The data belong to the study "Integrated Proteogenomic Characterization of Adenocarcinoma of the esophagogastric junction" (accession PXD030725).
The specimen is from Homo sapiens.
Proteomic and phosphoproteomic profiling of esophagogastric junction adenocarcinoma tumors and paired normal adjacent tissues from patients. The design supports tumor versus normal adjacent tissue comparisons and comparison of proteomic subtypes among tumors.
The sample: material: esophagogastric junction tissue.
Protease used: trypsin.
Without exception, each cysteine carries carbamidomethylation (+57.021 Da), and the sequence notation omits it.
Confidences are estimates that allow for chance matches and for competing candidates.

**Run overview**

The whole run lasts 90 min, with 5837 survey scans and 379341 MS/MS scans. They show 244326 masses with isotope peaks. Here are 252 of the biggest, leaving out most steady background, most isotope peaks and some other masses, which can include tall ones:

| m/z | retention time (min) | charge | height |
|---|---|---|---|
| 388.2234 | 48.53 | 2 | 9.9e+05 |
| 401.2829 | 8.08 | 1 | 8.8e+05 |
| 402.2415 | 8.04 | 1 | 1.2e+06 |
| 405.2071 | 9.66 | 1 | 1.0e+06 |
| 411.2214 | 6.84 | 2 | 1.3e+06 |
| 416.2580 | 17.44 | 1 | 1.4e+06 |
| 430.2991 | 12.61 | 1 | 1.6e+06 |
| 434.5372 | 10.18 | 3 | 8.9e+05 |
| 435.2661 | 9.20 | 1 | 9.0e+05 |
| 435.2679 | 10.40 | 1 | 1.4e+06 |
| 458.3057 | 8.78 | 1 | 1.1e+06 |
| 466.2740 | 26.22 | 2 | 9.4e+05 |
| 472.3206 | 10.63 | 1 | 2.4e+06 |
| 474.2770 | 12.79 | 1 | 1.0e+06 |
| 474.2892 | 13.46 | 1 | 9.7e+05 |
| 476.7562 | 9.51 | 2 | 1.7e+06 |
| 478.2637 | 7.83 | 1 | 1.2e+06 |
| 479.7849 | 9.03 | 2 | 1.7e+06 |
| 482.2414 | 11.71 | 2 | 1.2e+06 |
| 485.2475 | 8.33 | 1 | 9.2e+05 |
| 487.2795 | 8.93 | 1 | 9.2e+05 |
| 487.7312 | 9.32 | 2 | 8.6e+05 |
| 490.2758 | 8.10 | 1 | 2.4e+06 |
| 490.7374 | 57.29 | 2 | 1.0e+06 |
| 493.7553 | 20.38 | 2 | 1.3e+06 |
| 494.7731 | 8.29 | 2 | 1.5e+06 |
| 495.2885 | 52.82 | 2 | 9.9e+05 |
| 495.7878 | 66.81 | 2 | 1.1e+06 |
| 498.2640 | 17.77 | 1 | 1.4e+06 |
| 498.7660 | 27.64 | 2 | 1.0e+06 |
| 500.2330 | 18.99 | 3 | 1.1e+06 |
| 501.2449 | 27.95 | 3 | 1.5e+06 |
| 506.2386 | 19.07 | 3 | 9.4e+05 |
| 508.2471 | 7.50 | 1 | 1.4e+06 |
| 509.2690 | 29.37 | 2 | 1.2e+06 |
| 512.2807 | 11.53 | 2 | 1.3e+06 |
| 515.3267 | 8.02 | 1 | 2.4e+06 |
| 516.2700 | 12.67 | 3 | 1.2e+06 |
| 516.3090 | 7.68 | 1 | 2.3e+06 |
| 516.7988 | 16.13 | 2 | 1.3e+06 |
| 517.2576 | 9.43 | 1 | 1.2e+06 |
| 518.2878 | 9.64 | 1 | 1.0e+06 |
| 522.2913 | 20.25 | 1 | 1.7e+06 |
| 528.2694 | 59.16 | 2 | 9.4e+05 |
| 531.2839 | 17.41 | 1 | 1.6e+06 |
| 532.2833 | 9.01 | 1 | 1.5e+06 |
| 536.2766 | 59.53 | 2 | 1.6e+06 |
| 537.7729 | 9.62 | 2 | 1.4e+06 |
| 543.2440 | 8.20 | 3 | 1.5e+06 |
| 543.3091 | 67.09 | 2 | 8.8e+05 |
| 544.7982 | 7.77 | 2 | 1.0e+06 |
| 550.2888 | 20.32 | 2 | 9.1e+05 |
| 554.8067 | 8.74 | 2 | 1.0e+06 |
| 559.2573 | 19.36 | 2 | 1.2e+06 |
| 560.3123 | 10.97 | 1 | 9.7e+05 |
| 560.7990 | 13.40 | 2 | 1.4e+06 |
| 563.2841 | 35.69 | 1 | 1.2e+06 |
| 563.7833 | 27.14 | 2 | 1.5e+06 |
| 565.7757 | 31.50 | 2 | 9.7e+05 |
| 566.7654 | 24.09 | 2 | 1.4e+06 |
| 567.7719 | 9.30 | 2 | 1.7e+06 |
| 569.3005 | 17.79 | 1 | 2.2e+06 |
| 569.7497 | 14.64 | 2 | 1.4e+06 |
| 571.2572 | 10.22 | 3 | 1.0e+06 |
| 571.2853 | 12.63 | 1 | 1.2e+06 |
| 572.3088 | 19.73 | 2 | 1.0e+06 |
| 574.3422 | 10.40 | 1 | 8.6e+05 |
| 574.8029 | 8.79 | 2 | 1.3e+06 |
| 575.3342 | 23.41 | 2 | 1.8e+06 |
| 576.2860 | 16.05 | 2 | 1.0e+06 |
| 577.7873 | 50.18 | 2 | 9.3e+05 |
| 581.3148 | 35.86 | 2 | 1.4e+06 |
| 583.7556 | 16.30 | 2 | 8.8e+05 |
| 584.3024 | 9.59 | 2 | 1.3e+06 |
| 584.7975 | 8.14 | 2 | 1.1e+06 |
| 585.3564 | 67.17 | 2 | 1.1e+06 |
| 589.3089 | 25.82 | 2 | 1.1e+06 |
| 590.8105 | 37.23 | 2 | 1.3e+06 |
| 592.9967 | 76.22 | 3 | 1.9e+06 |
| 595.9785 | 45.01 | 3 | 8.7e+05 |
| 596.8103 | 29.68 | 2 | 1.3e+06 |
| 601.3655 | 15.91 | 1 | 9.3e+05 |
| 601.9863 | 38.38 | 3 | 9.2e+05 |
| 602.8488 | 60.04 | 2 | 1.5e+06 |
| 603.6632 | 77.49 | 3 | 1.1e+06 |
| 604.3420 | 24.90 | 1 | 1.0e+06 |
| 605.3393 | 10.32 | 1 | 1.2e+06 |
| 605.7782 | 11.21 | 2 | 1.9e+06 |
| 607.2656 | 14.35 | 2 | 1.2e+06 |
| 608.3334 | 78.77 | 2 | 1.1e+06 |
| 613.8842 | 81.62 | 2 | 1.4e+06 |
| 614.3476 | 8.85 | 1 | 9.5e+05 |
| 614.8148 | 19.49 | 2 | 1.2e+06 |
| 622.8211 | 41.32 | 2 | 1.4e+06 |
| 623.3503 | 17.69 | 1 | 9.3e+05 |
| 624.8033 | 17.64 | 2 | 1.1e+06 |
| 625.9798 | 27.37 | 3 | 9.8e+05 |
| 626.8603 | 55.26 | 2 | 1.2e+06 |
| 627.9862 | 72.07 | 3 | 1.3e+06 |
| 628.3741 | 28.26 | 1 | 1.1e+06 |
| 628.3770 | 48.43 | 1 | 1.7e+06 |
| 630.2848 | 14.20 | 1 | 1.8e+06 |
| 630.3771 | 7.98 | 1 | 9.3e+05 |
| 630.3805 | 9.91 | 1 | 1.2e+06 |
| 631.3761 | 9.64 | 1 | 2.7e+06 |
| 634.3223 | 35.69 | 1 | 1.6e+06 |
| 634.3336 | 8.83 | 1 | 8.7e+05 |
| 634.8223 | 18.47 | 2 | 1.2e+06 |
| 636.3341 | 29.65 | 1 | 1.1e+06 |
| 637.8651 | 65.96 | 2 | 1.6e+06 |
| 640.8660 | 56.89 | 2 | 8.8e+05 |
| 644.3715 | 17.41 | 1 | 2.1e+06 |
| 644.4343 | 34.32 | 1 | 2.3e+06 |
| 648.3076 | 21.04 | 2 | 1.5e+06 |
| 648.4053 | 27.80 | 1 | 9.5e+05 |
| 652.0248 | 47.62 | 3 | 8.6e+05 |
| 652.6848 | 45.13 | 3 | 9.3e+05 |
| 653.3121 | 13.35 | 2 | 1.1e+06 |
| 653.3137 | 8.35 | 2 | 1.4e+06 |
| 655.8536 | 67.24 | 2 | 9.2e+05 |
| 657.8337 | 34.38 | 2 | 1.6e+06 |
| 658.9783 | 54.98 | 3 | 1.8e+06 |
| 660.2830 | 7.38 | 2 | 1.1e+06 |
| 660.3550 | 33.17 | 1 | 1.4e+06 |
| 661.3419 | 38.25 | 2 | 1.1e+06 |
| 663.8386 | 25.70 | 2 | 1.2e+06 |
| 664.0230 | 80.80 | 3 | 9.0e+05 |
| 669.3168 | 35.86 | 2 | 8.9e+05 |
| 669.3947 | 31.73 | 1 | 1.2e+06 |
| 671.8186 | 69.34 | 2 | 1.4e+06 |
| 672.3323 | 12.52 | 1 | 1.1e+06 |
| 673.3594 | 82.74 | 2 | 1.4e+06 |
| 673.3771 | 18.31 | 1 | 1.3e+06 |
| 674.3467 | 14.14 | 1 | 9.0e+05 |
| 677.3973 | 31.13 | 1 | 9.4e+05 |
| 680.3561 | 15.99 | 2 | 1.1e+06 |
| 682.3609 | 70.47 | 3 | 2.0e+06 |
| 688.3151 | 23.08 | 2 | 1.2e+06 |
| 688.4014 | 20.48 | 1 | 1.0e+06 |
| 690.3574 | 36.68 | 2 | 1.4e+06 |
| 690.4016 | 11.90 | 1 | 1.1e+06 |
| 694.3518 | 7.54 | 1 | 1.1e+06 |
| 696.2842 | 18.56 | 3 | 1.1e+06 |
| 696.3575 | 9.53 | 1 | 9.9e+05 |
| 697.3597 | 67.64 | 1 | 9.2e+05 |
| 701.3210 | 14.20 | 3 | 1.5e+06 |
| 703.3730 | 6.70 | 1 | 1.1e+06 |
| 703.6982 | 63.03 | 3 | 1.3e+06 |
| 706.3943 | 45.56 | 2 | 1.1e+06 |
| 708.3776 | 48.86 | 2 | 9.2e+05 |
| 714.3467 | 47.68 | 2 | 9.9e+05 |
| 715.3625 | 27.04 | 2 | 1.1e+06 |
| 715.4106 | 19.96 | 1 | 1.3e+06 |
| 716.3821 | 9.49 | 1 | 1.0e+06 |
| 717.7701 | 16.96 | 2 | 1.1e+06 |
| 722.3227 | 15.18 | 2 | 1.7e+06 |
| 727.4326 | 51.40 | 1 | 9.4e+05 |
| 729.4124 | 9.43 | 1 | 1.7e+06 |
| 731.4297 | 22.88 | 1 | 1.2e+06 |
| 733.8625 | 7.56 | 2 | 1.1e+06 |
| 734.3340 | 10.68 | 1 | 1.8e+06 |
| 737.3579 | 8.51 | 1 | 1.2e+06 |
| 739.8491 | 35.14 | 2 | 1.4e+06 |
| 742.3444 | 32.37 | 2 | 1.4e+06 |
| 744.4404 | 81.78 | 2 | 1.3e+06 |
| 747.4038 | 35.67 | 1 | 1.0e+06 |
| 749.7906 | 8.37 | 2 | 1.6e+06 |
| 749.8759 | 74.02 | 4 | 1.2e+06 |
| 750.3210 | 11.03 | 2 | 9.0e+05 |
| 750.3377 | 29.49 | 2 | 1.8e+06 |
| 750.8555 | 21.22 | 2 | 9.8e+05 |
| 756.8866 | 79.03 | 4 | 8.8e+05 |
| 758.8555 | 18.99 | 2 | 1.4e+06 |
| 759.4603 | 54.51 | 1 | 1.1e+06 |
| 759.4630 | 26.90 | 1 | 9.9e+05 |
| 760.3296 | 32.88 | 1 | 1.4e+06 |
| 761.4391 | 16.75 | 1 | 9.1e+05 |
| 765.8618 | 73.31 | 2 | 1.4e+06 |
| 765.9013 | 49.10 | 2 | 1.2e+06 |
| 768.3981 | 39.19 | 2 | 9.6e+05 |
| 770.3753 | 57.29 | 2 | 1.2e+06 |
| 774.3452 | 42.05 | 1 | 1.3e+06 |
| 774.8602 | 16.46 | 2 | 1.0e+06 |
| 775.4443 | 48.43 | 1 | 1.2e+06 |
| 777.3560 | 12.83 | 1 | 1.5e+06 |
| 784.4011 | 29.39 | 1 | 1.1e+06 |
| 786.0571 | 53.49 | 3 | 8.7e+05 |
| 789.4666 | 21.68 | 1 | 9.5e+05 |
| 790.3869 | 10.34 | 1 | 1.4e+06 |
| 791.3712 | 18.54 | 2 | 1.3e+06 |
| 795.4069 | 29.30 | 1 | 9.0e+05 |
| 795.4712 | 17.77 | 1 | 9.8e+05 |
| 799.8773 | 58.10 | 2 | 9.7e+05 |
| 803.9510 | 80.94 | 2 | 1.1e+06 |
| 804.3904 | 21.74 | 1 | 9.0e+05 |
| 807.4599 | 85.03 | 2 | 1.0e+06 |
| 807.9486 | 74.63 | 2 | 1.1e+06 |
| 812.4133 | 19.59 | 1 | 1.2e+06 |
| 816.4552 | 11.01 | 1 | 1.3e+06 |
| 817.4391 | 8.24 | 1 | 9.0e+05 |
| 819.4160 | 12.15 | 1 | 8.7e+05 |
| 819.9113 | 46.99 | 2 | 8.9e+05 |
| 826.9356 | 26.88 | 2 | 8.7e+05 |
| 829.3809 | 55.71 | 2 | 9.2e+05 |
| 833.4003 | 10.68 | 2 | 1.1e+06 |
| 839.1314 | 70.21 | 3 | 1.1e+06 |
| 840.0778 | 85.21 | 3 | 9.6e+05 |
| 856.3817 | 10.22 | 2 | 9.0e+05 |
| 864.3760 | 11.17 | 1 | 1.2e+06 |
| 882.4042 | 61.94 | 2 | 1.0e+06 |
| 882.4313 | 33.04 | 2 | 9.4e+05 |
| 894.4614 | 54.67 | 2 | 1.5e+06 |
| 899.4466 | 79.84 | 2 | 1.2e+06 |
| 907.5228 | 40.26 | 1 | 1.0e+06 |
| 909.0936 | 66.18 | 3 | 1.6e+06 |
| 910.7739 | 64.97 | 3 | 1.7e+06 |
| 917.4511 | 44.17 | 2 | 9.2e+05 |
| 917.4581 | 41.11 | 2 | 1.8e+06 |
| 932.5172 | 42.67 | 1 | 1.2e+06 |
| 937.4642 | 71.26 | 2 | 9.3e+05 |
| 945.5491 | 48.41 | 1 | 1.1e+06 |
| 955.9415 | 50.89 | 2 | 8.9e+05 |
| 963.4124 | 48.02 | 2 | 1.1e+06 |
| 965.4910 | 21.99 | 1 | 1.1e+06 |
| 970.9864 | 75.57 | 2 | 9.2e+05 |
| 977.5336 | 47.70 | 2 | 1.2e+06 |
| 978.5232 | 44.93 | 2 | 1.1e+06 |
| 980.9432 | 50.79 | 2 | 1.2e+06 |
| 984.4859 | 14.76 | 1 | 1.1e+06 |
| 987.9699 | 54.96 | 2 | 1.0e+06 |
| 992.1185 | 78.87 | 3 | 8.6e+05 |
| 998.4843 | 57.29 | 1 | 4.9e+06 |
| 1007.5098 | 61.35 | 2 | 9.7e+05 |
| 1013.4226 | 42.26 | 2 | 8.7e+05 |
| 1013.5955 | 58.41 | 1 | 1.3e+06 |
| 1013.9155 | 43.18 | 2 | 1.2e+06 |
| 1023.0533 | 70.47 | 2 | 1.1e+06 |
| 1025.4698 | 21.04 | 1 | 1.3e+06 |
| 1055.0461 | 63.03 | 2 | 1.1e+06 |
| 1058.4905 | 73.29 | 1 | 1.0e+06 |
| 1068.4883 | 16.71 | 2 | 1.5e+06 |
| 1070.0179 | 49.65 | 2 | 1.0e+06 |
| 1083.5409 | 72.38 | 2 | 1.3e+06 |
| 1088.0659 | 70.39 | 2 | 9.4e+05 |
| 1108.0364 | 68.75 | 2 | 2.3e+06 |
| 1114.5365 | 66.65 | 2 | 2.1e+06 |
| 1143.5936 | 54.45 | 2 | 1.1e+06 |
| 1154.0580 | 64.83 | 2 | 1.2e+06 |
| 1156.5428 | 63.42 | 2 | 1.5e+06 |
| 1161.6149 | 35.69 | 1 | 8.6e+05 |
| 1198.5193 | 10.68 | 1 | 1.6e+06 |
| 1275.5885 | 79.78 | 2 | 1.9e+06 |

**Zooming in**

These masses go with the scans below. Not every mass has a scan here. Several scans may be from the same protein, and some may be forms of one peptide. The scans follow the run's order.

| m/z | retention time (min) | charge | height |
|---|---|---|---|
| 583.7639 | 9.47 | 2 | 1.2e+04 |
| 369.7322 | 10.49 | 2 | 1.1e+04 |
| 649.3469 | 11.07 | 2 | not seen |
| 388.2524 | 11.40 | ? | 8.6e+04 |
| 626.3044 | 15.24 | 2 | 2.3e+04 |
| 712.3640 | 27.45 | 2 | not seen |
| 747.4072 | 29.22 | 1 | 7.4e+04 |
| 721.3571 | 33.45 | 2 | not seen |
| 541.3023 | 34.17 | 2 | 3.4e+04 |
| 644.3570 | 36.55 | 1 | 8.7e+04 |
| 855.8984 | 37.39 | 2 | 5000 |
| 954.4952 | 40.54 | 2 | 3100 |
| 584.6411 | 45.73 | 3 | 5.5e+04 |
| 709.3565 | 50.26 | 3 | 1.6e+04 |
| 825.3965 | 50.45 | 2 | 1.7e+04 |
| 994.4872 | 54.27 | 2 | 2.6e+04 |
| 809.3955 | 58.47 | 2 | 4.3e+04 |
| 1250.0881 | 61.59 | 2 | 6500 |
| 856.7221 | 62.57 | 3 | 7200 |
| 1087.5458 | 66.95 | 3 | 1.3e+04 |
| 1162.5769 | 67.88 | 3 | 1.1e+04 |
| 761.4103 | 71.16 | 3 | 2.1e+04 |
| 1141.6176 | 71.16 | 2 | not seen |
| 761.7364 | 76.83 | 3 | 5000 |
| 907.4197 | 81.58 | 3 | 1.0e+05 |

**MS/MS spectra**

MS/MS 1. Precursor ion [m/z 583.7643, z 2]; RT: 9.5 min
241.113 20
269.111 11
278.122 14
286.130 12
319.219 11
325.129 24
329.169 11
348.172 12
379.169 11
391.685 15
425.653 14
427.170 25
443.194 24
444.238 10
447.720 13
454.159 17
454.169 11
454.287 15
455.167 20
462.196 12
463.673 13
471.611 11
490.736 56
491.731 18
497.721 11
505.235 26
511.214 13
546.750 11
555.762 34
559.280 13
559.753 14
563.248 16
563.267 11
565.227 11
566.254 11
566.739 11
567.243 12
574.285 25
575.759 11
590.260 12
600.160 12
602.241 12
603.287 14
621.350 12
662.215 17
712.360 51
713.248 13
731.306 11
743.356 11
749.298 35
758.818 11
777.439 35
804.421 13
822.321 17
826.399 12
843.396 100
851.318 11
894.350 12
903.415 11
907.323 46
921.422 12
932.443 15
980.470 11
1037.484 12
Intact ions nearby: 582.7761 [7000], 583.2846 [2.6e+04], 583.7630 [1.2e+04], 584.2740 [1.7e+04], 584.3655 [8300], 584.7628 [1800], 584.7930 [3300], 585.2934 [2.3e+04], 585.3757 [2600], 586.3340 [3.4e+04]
Matches: {"GEHMEEHGIK": "near certain"}
From: Thioredoxin reductase 1, cytoplasmic (TXNRD1, Q16881)
Assignments: 348.172 -> y6-17^2, 425.653 -> b7^2, 427.170 -> a4, 454.169 -> b8^2, 455.167 -> b4, 490.736 -> y8^2, 546.750 -> y9-17^2, 712.360 -> y6, 713.248 -> b6, 843.396 -> y7, 907.323 -> b8, 980.470 -> y8

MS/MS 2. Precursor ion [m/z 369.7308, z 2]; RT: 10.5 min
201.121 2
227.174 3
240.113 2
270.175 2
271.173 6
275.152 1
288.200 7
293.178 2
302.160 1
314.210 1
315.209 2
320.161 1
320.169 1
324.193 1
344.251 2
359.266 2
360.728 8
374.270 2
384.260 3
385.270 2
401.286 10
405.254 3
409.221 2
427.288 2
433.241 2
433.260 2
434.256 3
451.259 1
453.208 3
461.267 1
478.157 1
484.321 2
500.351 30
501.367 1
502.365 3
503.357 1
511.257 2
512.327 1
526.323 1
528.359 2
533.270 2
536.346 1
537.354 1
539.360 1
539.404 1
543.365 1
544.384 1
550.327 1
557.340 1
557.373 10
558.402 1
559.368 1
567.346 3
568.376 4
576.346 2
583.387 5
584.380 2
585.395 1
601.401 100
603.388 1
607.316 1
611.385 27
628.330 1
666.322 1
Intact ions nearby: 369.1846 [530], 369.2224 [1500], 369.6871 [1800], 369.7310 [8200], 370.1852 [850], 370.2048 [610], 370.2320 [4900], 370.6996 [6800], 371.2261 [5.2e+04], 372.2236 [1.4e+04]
Matches: {"HGGLVKK": "likely"}
From: TRAF3-interacting protein 1 (TRAF3IP1, Q8TDR0), if the peptide is right
Assignments: 360.728 -> prec-18^2, 374.270 -> y3, 544.384 -> y5, 584.380 -> y6-17, 601.401 -> y6

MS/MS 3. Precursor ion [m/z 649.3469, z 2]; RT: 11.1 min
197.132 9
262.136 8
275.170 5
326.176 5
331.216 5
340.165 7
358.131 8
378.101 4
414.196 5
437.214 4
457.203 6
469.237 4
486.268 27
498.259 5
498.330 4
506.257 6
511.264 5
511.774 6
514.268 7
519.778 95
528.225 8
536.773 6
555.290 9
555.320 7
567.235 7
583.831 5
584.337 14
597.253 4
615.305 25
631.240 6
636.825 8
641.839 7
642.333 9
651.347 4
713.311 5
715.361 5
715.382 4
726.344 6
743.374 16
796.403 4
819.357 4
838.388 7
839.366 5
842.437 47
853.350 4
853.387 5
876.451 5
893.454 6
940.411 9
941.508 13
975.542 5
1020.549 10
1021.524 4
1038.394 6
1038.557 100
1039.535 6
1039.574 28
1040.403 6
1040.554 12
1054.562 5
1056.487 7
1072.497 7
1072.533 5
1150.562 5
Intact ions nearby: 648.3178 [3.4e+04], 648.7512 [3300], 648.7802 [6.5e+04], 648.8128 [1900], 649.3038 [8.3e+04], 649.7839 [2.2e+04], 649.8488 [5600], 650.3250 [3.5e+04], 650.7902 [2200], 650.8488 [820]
Matches: {"MKPVVQEPNQK": "near certain"}
From: Large ribosomal subunit protein bL19m (MRPL19, P49406)
Assignments: 275.170 -> y2, 340.165 -> b3-17, 469.237 -> y4-17, 486.268 -> y4, 511.264 -> y9-17^2, 519.778 -> y9^2, 583.831 -> y10^2, 615.305 -> y5, 726.344 -> y6-17, 743.374 -> y6, 842.437 -> y7, 941.508 -> y8, 1020.549 -> y9-18, 1021.524 -> y9-17, 1038.557 -> y9

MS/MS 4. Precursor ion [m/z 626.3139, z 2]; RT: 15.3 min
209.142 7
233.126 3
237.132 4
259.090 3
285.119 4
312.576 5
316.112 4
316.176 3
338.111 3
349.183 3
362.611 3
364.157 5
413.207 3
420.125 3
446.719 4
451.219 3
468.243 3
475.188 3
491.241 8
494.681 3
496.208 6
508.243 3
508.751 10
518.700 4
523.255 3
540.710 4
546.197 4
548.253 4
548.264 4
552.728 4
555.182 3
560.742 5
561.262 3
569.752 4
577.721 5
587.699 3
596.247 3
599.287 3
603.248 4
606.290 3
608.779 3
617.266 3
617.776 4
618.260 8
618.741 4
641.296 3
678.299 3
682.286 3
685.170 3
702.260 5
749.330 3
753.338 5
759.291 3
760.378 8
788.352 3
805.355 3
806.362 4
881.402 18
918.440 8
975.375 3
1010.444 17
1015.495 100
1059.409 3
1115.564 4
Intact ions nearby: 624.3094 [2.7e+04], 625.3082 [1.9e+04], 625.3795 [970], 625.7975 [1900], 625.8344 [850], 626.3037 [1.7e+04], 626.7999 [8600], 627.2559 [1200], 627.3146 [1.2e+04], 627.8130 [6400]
Matches: {"HVPLEQMQNR": "toss-up"}
From: Aminoacyl tRNA synthase complex-interacting multifunctional protein 1 (AIMP1, Q12904), if the peptide is right
Assignments: 209.142 -> a2, 237.132 -> b2, 316.176 -> b3-18, 451.219 -> y7-17^2, 468.243 -> internal PLEQ, 508.243 -> y8^2, 548.264 -> y4, 805.355 -> y6, 918.440 -> y7, 1015.495 -> y8

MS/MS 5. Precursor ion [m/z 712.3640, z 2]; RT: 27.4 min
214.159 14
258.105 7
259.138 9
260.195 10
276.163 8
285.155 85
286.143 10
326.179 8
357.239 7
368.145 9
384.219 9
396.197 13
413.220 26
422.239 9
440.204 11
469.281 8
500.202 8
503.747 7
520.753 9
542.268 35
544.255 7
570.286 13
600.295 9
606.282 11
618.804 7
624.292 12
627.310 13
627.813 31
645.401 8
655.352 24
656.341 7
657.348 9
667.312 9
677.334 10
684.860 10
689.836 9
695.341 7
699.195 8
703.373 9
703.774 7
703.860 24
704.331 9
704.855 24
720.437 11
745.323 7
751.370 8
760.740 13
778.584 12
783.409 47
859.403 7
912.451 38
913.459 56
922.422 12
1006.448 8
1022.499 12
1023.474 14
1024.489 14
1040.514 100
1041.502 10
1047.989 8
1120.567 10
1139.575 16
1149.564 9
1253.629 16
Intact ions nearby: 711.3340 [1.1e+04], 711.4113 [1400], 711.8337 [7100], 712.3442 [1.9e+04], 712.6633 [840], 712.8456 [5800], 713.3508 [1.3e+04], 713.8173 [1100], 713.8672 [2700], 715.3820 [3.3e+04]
Matches: {"GLNVQEQLEHTR": "near certain"}
From: Chromodomain-helicase-DNA-binding protein 2 (CHD2, O14647)
Assignments: 258.105 -> internal QE, 259.138 -> y2-17, 276.163 -> y2, 285.155 -> b3, 384.219 -> b4, 396.197 -> y3-17, 413.220 -> y3, 520.753 -> y8^2, 542.268 -> y4, 570.286 -> y9^2, 618.804 -> y10-17^2, 624.292 -> b6-17, 627.310 -> y10^2, 655.352 -> y5, 703.373 -> prec-18^2, 703.860 -> prec-17^2, 751.370 -> b7-18, 783.409 -> y6, 912.451 -> y7, 1022.499 -> y8-18, 1023.474 -> y8-17, 1040.514 -> y8, 1139.575 -> y9, 1253.629 -> y10

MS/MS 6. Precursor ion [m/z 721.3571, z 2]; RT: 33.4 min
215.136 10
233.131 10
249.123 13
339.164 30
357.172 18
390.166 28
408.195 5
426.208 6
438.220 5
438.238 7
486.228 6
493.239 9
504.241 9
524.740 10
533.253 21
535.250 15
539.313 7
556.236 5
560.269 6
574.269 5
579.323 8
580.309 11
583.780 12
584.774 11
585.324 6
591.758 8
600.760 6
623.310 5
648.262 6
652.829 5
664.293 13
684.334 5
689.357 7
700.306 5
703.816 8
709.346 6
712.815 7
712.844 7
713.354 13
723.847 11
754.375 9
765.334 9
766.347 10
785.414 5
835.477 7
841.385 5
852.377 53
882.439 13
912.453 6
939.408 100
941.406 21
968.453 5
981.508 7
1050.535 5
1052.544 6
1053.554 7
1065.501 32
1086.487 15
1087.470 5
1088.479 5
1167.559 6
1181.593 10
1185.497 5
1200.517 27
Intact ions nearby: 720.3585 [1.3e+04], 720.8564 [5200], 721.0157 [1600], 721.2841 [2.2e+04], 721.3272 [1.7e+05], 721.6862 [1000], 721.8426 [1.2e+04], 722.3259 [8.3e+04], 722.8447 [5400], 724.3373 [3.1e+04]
Matches: {"M[Oxidation]IEAVQNHIGSLN": "very likely"}
From: Thioredoxin reductase 1, cytoplasmic (TXNRD1, Q16881)
Assignments: 233.131 -> a2, 390.166 -> b3, 560.269 -> b5, 623.310 -> y6-17, 689.357 -> prec-64^2, 712.844 -> prec-17^2, 754.375 -> y7, 882.439 -> y8, 981.508 -> y9, 1052.544 -> y10, 1053.554 -> y10 iso1, 1181.593 -> y11

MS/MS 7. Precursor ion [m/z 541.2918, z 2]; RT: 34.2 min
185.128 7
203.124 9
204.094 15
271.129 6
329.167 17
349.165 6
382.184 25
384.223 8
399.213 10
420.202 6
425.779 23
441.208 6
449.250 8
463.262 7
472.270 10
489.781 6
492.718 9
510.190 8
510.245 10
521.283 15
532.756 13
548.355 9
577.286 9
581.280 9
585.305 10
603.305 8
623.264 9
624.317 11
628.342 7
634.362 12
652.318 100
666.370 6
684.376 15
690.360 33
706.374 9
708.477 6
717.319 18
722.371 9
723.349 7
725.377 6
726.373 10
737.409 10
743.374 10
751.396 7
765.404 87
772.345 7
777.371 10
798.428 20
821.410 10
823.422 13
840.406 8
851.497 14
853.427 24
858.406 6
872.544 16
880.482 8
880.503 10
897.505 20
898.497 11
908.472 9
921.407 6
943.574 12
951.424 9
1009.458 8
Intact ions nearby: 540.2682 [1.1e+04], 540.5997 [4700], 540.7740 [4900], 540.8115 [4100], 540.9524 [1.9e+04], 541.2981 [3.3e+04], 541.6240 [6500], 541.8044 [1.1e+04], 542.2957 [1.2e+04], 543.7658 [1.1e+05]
Matches: {"LMHQAALLGQ": "near certain"}
From: Thioredoxin reductase 1, cytoplasmic (TXNRD1, Q16881) (or a close relative)
Assignments: 204.094 -> y2, 382.184 -> b3, 384.223 -> internal QAAL, 510.245 -> b4, 581.280 -> b5, 652.318 -> b6, 737.409 -> a7, 765.404 -> b7

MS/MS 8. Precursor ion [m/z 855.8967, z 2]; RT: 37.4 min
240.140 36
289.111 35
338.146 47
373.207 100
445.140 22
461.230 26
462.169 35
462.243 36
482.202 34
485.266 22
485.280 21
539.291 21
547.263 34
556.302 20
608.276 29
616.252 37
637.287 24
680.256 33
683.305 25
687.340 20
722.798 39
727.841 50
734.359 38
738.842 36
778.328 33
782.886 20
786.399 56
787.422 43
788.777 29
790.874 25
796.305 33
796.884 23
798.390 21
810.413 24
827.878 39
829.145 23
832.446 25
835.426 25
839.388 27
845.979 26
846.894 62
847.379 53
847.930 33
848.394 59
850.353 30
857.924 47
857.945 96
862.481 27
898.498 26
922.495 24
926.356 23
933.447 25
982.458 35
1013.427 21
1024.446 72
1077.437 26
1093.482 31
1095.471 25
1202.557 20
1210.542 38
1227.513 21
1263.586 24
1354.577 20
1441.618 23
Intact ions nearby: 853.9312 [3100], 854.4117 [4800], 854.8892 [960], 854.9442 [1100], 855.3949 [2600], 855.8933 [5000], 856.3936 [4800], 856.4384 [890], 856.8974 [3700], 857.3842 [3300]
Matches: {"GVLSQAMVM[Oxidation]CASSPEK": "near certain"}
From: Aminoacyl tRNA synthase complex-interacting multifunctional protein 1 (AIMP1, Q12904)
Assignments: 373.207 -> y3, 485.266 -> b5, 539.291 -> b6-17, 547.263 -> y5, 556.302 -> b6, 687.340 -> b7, 778.328 -> y7, 786.399 -> b8, 846.894 -> prec-18^2, 847.379 -> prec-17^2, 933.447 -> b9, 1024.446 -> y9, 1093.482 -> b10, 1354.577 -> y12, 1441.618 -> y13

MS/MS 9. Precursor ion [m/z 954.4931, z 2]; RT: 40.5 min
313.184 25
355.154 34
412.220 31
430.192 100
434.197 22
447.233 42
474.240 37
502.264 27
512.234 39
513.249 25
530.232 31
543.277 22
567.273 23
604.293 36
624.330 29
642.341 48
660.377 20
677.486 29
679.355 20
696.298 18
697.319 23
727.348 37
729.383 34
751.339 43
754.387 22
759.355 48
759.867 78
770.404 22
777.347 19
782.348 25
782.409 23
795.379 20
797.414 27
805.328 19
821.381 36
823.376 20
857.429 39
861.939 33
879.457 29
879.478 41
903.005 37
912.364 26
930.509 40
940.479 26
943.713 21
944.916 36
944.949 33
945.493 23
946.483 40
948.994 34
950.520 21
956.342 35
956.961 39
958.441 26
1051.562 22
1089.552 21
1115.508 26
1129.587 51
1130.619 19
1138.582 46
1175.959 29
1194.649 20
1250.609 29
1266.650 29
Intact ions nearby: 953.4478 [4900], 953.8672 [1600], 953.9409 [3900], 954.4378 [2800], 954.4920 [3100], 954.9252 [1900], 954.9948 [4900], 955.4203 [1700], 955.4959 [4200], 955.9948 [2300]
Matches: {"VSENVIQSTAVTTVSSGTK": "very likely"}
From: Aminoacyl tRNA synthase complex-interacting multifunctional protein 1 (AIMP1, Q12904)
Assignments: 430.192 -> b4, 512.234 -> b5-17, 624.330 -> b6-18, 642.341 -> b6, 679.355 -> y7, 770.404 -> b7, 857.429 -> b8, 879.478 -> y9, 940.479 -> b9-18, 945.493 -> prec-18^2, 950.520 -> y10, 1051.562 -> y11, 1138.582 -> y12, 1266.650 -> y13

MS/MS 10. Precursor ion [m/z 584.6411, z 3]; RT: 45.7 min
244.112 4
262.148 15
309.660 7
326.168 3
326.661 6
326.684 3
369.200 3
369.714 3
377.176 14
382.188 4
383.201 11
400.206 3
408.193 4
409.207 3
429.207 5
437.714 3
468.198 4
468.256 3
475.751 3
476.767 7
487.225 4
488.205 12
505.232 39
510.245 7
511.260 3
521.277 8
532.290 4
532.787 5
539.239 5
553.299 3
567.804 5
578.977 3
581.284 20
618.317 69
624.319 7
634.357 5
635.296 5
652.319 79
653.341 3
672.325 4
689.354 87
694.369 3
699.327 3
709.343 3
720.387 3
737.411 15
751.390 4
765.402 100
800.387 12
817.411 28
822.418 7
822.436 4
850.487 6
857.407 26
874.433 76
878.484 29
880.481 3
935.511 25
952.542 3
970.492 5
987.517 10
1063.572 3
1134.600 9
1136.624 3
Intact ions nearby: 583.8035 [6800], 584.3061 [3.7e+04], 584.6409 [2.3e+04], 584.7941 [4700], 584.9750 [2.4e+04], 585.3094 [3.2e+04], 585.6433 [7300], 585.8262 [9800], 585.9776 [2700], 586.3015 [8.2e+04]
Compared with scan 7, the neutral mass is about 670.33 Da heavier. The peaks in common include scan 7's b3, b4, b5, b6 and b7. Moved by the same mass: scan 7's y2 to 874.433 (y8 here).
Matches: {"LMHQAALLGQALQDSR": "near certain"}
From: Thioredoxin reductase 1, cytoplasmic (TXNRD1, Q16881)
Assignments: 244.112 -> y4-18^2, 262.148 -> y2, 309.660 -> y5^2, 326.661 -> b6^2, 377.176 -> y3, 382.188 -> b3, 383.201 -> b7^2, 400.206 -> y7-18^2, 408.193 -> internal HQAA, 409.207 -> y7^2, 429.207 -> y8-17^2, 468.198 -> internal MHQA, 468.256 -> b9^2, 487.225 -> y4-18, 488.205 -> y4-17, 505.232 -> y4, 510.245 -> b4, 532.290 -> b10^2, 532.787 -> b10^2 iso1, 567.804 -> b11^2, 581.284 -> b5, 618.317 -> y5, 635.296 -> b6-17, 652.319 -> b6, 672.325 -> y6-17, 689.354 -> y6, 737.411 -> a7, 765.402 -> b7, 800.387 -> y7-17, 817.411 -> y7, 850.487 -> a8, 857.407 -> y8-17, 874.433 -> y8, 878.484 -> b8, 935.511 -> b9, 970.492 -> y9-17, 987.517 -> y9, 1063.572 -> b10, 1134.600 -> b11

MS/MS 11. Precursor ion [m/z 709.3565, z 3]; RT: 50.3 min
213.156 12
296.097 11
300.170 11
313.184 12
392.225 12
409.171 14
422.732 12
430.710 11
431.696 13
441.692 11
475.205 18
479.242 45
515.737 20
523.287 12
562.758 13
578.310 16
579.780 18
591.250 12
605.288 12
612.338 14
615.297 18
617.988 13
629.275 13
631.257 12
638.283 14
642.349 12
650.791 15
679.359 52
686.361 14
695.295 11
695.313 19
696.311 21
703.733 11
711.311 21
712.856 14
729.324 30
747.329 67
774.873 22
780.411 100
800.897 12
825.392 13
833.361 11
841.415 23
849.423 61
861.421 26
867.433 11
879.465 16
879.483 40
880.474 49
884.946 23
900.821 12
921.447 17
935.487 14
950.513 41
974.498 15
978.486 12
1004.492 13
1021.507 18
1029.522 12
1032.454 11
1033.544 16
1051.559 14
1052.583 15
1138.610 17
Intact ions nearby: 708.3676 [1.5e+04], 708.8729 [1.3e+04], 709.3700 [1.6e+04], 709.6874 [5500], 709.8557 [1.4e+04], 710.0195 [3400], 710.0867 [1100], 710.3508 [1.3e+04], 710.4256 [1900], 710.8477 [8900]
Compared with scan 9, the neutral mass is about 218.08 Da heavier. Shared peaks include that scan's y7, y9, y10 and y11.
Matches: {"SMVSENVIQSTAVTTVSSGTK": "very likely"}
From: Aminoacyl tRNA synthase complex-interacting multifunctional protein 1 (AIMP1, Q12904)
Assignments: 479.242 -> y5, 578.310 -> y6, 679.359 -> y7, 729.324 -> b7-18, 747.329 -> b7, 780.411 -> y8, 879.483 -> y9, 950.513 -> y10, 1033.544 -> y11-18, 1051.559 -> y11, 1138.610 -> y12

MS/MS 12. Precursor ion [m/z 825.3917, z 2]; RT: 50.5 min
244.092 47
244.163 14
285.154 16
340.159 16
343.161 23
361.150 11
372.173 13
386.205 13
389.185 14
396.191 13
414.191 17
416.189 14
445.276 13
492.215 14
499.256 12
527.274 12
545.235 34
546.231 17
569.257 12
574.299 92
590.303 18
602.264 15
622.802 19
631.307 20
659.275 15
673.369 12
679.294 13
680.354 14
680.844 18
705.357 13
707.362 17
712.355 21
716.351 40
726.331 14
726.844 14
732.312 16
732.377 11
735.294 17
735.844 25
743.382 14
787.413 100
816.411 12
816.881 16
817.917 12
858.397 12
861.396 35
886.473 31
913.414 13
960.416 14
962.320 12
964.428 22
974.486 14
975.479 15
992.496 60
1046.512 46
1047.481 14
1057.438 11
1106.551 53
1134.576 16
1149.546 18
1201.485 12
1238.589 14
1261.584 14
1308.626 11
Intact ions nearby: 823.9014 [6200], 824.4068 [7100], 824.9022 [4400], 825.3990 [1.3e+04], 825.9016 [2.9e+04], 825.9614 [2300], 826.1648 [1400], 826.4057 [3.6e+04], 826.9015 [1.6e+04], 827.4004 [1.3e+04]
Matches: {"W[Dioxidation]GLGGTCVNVGCIPK": "very likely"}
From: Thioredoxin reductase 1, cytoplasmic (TXNRD1, Q16881) (or a close relative)
Assignments: 244.163 -> y2, 285.154 -> internal GLGG, 389.185 -> b3, 574.299 -> y5, 622.802 -> y12-17^2, 631.307 -> y12^2, 673.369 -> y6, 707.362 -> y14-18^2, 716.351 -> y14^2, 787.413 -> y7, 816.881 -> prec-17^2, 886.473 -> y8, 1046.512 -> y9, 1261.584 -> y12

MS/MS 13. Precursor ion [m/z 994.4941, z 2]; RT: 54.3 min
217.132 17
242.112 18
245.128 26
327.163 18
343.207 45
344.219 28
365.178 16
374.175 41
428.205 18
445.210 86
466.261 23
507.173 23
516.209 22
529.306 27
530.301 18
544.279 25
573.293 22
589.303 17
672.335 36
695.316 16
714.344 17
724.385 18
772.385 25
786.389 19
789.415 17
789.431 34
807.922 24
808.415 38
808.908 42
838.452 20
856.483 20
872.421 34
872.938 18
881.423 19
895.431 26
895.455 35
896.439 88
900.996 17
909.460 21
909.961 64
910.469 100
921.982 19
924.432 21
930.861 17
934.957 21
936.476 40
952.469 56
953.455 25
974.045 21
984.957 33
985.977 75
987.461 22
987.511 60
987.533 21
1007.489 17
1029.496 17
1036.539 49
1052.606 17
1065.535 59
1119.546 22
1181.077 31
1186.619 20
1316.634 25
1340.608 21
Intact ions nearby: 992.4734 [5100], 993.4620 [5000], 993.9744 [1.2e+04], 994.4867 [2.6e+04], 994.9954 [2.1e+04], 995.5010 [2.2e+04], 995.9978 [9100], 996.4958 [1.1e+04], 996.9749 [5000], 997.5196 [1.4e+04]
Matches: {"MIEAVQNHIGSLNWGYR": "near certain"}
From: Thioredoxin reductase 1, cytoplasmic (TXNRD1, Q16881)
Assignments: 245.128 -> b2, 374.175 -> b3, 445.210 -> b4, 544.279 -> b5, 672.335 -> b6, 695.316 -> y5, 714.344 -> y12-17^2, 772.385 -> y13^2, 786.389 -> b7, 807.922 -> y14^2, 808.415 -> y6, 872.421 -> y15^2, 895.431 -> y7, 952.469 -> y8, 985.977 -> prec-17^2, 1036.539 -> b9, 1065.535 -> y9, 1316.634 -> y11

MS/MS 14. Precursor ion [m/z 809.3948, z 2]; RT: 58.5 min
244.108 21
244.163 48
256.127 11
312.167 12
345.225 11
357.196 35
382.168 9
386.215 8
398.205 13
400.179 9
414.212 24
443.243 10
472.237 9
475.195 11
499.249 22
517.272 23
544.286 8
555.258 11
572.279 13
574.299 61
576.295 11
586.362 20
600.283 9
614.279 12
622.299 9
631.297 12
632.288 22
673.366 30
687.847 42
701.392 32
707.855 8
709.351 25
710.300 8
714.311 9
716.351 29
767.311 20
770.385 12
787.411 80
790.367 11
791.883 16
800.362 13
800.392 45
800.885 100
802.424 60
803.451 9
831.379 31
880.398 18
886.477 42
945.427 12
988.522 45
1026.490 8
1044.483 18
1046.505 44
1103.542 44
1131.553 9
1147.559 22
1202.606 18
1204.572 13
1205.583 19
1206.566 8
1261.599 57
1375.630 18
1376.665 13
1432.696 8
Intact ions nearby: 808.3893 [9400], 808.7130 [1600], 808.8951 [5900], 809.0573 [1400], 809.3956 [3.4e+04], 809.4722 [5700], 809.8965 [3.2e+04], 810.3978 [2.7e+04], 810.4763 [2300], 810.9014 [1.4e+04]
Against scan 12, the neutral mass is about 31.99 Da lighter. The peaks in common include that scan's y5, y6, y7, y8, y9, y12, y12^2 and y14^2. Moved by the same mass: that scan's b3 to 357.196.
Matches: {"WGLGGTCVNVGCIPK": "near certain"}
From: Thioredoxin reductase 1, cytoplasmic (TXNRD1, Q16881) (or a close relative)
Assignments: 244.108 -> b2, 244.163 -> y2, 357.196 -> b3, 386.215 -> a4, 414.212 -> b4, 475.195 -> internal TCVN, 517.272 -> y4, 544.286 -> a6, 572.279 -> b6, 574.299 -> y5, 622.299 -> y12-18^2, 631.297 -> y12^2, 673.366 -> y6, 687.847 -> y13^2, 707.855 -> y14-17^2, 714.311 -> b7-18, 716.351 -> y14^2, 770.385 -> y7-17, 787.411 -> y7, 800.392 -> prec-18^2, 800.885 -> prec-17^2, 831.379 -> b8, 886.477 -> y8, 945.427 -> b9, 1026.490 -> b10-18, 1044.483 -> b10, 1046.505 -> y9, 1147.559 -> y10, 1204.572 -> y11, 1205.583 -> y11 iso1, 1261.599 -> y12

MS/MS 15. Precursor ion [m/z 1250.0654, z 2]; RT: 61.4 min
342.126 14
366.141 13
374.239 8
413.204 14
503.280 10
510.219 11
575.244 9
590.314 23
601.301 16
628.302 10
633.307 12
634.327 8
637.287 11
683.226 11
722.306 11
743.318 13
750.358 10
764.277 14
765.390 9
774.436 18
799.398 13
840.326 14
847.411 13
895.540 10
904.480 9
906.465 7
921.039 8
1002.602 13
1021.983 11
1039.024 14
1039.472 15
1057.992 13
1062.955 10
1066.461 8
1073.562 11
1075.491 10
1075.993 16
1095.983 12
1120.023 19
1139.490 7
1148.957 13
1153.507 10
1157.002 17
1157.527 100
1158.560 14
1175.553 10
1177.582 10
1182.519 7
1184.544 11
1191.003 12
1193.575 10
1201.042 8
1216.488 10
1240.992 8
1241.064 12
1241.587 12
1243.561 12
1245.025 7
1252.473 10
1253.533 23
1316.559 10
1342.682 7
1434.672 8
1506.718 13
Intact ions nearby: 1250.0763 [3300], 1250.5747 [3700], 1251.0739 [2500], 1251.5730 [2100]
Matches: {"VSPEDVEYFNCQQELASELNK": "very likely"}
From: Chromodomain-helicase-DNA-binding protein 2 (CHD2, O14647)
Assignments: 374.239 -> y3, 413.204 -> b4, 503.280 -> y4, 510.219 -> b5-18, 590.314 -> y5, 774.436 -> y7, 1066.461 -> b9, 1157.002 -> y19^2, 1241.064 -> prec-18^2

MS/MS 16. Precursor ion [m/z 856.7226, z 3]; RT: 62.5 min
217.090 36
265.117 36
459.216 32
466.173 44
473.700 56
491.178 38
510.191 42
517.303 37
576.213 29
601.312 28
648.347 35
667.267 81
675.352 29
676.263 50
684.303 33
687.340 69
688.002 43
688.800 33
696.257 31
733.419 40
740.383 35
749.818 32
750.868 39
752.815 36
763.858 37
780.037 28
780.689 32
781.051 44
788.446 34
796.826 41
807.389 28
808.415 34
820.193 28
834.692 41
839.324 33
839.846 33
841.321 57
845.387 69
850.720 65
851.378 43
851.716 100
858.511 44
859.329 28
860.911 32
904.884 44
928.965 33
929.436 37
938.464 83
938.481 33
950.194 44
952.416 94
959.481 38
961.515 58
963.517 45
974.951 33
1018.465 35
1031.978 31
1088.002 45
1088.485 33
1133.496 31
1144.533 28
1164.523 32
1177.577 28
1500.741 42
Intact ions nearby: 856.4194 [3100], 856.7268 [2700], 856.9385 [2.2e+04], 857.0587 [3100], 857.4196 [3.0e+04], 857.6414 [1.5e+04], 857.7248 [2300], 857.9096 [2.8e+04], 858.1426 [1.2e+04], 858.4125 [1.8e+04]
Matches: {"ETYDWYPNHHTYAELMQTLR": "very likely"}
From: Small ribosomal subunit protein mS33 (MRPS33, Q9Y291)
Assignments: 491.178 -> b4-18, 517.303 -> y4, 648.347 -> y5, 807.389 -> y13^2, 839.846 -> b13^2, 850.720 -> prec-18^3, 961.515 -> y8, 1088.002 -> y17^2

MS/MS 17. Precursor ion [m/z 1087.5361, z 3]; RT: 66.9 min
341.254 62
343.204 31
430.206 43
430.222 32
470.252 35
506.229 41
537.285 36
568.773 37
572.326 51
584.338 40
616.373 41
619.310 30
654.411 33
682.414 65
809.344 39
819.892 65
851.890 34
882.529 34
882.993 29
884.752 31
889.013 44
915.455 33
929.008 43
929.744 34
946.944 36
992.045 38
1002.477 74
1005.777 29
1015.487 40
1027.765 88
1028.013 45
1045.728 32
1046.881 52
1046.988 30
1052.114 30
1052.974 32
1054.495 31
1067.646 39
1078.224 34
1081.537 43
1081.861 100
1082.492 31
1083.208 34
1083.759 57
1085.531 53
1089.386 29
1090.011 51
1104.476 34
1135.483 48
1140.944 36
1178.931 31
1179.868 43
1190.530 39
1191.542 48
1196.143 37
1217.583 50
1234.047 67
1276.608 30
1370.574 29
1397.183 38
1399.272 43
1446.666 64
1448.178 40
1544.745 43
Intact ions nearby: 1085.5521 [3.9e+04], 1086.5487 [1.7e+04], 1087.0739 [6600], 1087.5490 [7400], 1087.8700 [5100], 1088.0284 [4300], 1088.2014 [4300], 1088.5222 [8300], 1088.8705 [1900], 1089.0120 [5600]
Matches: {"LLTSMYFQCWAVM[Oxidation]SSNVPHERVFKASR": "long shot", "VGVIVDVLSDTASNHN[Deamidated]GFPVVEHADDTQPAR": "long shot"}
Assignments under the best match: 1081.537 -> prec-18^3, 1081.861 -> prec-17^3, 1190.530 -> b20-18^2, 1276.608 -> y21^2

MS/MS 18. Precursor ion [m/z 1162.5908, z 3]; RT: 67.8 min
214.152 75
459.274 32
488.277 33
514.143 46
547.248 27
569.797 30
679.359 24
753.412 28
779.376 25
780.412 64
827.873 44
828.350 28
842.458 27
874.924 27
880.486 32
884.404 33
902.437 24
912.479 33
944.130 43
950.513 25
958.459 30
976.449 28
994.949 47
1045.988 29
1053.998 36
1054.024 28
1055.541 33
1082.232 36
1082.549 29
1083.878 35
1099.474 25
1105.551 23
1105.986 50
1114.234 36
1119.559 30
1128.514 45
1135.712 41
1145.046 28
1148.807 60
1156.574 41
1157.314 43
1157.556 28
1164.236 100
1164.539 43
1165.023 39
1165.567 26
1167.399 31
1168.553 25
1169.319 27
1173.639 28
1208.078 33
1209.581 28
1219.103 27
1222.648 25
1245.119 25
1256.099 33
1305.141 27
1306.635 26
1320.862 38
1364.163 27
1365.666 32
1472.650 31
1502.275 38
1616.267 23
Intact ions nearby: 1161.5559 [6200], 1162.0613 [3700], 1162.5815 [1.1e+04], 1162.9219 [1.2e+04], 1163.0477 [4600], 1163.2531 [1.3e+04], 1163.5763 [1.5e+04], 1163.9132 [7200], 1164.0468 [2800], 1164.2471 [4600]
Compared with scan 11, the neutral mass is about 1359.70 Da heavier. Shared peaks include that scan's y7, y8 and y10.
Matches: {"QIPFPSGTPLHANSMVSENVIQSTAVTTVSSGTK": "toss-up"}
From: Aminoacyl tRNA synthase complex-interacting multifunctional protein 1 (AIMP1, Q12904), if the peptide is right
Assignments: 214.152 -> a2, 569.797 -> y12^2, 679.359 -> y7, 780.412 -> y8, 950.513 -> y10, 1054.024 -> b20^2, 1156.574 -> prec-18^3, 1165.567 -> b22-18^2, 1209.581 -> b23-17^2

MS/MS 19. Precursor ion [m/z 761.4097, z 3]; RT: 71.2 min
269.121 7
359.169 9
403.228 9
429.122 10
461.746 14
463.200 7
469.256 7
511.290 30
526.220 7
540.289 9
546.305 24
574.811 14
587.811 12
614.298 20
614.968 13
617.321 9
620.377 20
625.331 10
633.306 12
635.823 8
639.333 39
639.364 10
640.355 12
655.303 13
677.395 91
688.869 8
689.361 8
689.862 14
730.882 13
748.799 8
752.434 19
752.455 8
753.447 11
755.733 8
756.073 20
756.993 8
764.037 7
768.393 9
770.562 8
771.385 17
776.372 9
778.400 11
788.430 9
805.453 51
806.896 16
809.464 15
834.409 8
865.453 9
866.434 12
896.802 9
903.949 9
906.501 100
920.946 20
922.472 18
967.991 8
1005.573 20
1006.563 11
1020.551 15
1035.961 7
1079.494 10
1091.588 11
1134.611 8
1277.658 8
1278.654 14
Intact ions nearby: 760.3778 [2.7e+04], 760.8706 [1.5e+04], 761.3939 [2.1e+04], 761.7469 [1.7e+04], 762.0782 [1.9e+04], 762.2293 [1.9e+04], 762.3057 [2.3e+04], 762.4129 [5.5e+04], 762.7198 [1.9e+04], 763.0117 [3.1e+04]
Matches: {"VVGFHVLGPNAGEVTQGFAAALK": "near certain"}
From: Thioredoxin reductase 1, cytoplasmic (TXNRD1, Q16881)
Assignments: 269.121 -> internal GPN, 403.228 -> b4, 540.289 -> b5, 546.305 -> b11^2, 574.811 -> b12^2, 587.811 -> y12-17^2, 620.377 -> y6, 639.333 -> b13^2, 639.364 -> b6, 677.395 -> y7, 688.869 -> b14^2, 730.882 -> b15-17^2, 752.455 -> b7, 755.733 -> prec-17^3, 756.073 -> prec-17^3 iso1, 788.430 -> y8-17, 805.453 -> y8, 809.464 -> b8, 906.501 -> y9, 967.991 -> b20-17^2, 1005.573 -> y10, 1020.551 -> b10, 1091.588 -> b11, 1134.611 -> y11, 1277.658 -> b13

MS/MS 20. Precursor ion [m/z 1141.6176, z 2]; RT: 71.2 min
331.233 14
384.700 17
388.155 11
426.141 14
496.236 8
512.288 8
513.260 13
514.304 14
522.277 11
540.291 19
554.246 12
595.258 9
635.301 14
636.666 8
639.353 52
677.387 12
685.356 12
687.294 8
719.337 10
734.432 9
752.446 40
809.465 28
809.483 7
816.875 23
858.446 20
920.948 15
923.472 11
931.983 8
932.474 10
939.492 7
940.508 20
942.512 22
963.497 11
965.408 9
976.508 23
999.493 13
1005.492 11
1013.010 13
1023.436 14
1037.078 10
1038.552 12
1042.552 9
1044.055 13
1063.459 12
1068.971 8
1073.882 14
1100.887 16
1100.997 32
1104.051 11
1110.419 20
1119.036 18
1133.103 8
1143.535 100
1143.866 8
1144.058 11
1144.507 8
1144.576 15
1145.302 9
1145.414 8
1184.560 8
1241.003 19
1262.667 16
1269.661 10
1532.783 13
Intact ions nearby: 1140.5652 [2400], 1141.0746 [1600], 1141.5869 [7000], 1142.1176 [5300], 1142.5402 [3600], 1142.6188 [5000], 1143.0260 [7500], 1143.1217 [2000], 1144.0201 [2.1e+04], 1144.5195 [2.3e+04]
Same neutral mass as scan 19, at another charge and at about the same time. Recurring here: that scan's b5, b6, b7, b8 and y7.
Matches: {"VVGFHVLGPNAGEVTQGFAAALK": "very likely"}
From: Thioredoxin reductase 1, cytoplasmic (TXNRD1, Q16881)
Assignments: 331.233 -> y3, 522.277 -> b5-18, 540.291 -> b5, 639.353 -> b6, 677.387 -> y7, 734.432 -> b7-18, 752.446 -> b7, 809.465 -> b8, 931.983 -> b19-18^2, 932.474 -> b19-17^2, 940.508 -> y19^2, 976.508 -> b20^2, 1042.552 -> y21^2, 1133.103 -> prec-17^2, 1262.667 -> y13

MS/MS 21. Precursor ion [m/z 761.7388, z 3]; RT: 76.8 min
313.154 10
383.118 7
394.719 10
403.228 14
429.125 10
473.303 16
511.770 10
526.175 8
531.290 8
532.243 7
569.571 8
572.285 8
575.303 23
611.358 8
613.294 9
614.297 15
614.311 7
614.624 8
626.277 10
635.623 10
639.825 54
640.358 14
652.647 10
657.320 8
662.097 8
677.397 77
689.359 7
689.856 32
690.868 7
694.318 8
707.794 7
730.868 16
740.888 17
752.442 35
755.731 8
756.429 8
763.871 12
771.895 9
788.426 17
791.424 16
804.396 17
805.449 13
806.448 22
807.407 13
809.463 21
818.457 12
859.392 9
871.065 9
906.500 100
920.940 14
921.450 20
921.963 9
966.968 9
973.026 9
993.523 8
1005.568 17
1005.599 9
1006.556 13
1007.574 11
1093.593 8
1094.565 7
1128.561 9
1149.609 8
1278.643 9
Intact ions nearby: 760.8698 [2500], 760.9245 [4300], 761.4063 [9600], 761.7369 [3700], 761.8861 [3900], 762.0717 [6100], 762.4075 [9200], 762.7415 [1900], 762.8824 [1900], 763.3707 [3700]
Compared with scan 20, this peptide measures about 0.97 Da heavier. Shared peaks include that scan's b7, b8 and y7.
Matches: {"VVGFHVLGPN[Deamidated]AGEVTQGFAAALK": "likely"}
From: Thioredoxin reductase 1, cytoplasmic (TXNRD1, Q16881), if the peptide is right
Assignments: 394.719 -> y8-17^2, 403.228 -> b4, 473.303 -> y5, 575.303 -> b12^2, 639.825 -> b13^2, 677.397 -> y7, 689.359 -> b14^2, 752.442 -> b7, 755.731 -> prec-18^3, 788.426 -> y8-17, 805.449 -> y8, 809.463 -> b8, 906.500 -> y9, 1005.568 -> y10, 1149.609 -> b12, 1278.643 -> b13

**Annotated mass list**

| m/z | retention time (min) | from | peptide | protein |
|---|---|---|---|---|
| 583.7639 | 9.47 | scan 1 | GEHMEEHGIK | TXNRD1 |
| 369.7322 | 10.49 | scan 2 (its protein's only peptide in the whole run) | HGGLVKK (uncertain) | TRAF3IP1, if the peptide is right (rests on one peptide) |
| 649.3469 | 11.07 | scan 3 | MKPVVQEPNQK | MRPL19 |
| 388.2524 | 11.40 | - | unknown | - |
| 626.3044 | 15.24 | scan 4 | HVPLEQMQNR (only a guess) | AIMP1, if the peptide is right |
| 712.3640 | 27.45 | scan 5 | GLNVQEQLEHTR | CHD2 |
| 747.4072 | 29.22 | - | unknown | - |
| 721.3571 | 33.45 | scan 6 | M[Oxidation]IEAVQNHIGSLN | TXNRD1 |
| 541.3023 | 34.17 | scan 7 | LMHQAALLGQ | TXNRD1 (or a close relative) |
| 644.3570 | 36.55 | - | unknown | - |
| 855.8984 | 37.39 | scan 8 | GVLSQAMVM[Oxidation]CASSPEK | AIMP1 |
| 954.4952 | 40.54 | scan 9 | VSENVIQSTAVTTVSSGTK | AIMP1 |
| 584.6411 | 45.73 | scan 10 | LMHQAALLGQALQDSR | TXNRD1 |
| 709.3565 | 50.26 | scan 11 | SMVSENVIQSTAVTTVSSGTK | AIMP1 |
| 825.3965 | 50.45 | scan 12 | W[Dioxidation]GLGGTCVNVGCIPK | TXNRD1 (or a close relative) |
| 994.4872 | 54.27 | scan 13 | MIEAVQNHIGSLNWGYR | TXNRD1 |
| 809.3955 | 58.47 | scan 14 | WGLGGTCVNVGCIPK | TXNRD1 (or a close relative) |
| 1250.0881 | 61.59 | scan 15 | VSPEDVEYFNCQQELASELNK | CHD2 |
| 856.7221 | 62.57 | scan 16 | ETYDWYPNHHTYAELMQTLR | MRPS33 |
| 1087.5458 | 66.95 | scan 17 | LLTSMYFQCWAVM[Oxidation]SSNVPHERVFKASR (only a guess) | - |
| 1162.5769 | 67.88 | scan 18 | QIPFPSGTPLHANSMVSENVIQSTAVTTVSSGTK (uncertain) | AIMP1, if the peptide is right |
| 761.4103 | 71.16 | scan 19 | VVGFHVLGPNAGEVTQGFAAALK | TXNRD1 |
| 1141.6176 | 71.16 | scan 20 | VVGFHVLGPNAGEVTQGFAAALK | TXNRD1 |
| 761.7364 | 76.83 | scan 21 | VVGFHVLGPN[Deamidated]AGEVTQGFAAALK (uncertain) | TXNRD1, if the peptide is right |
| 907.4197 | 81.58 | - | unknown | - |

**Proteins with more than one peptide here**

- Scans 1, 6, 7, 10, 12, 13, 14, 19 and 20: 7 peptides of Thioredoxin reductase 1, cytoplasmic (TXNRD1, Q16881). These scans cover residues 203-217, 219-234, 251-267, 387-396 and 585-607 of its 649 residues. 2 of the peptides could also come from a close relative. Scan 21 may belong here too.
- Scans 5 and 15: 2 peptides of Chromodomain-helicase-DNA-binding protein 2 (CHD2, O14647). These scans cover residues 355-375 and 1492-1503 of its 1828 residues.
- Scans 8, 9 and 11: 3 peptides of Aminoacyl tRNA synthase complex-interacting multifunctional protein 1 (AIMP1, Q12904). These scans cover residues 90-110 and 220-235 of its 312 residues. Scans 4 and 18 may belong here too.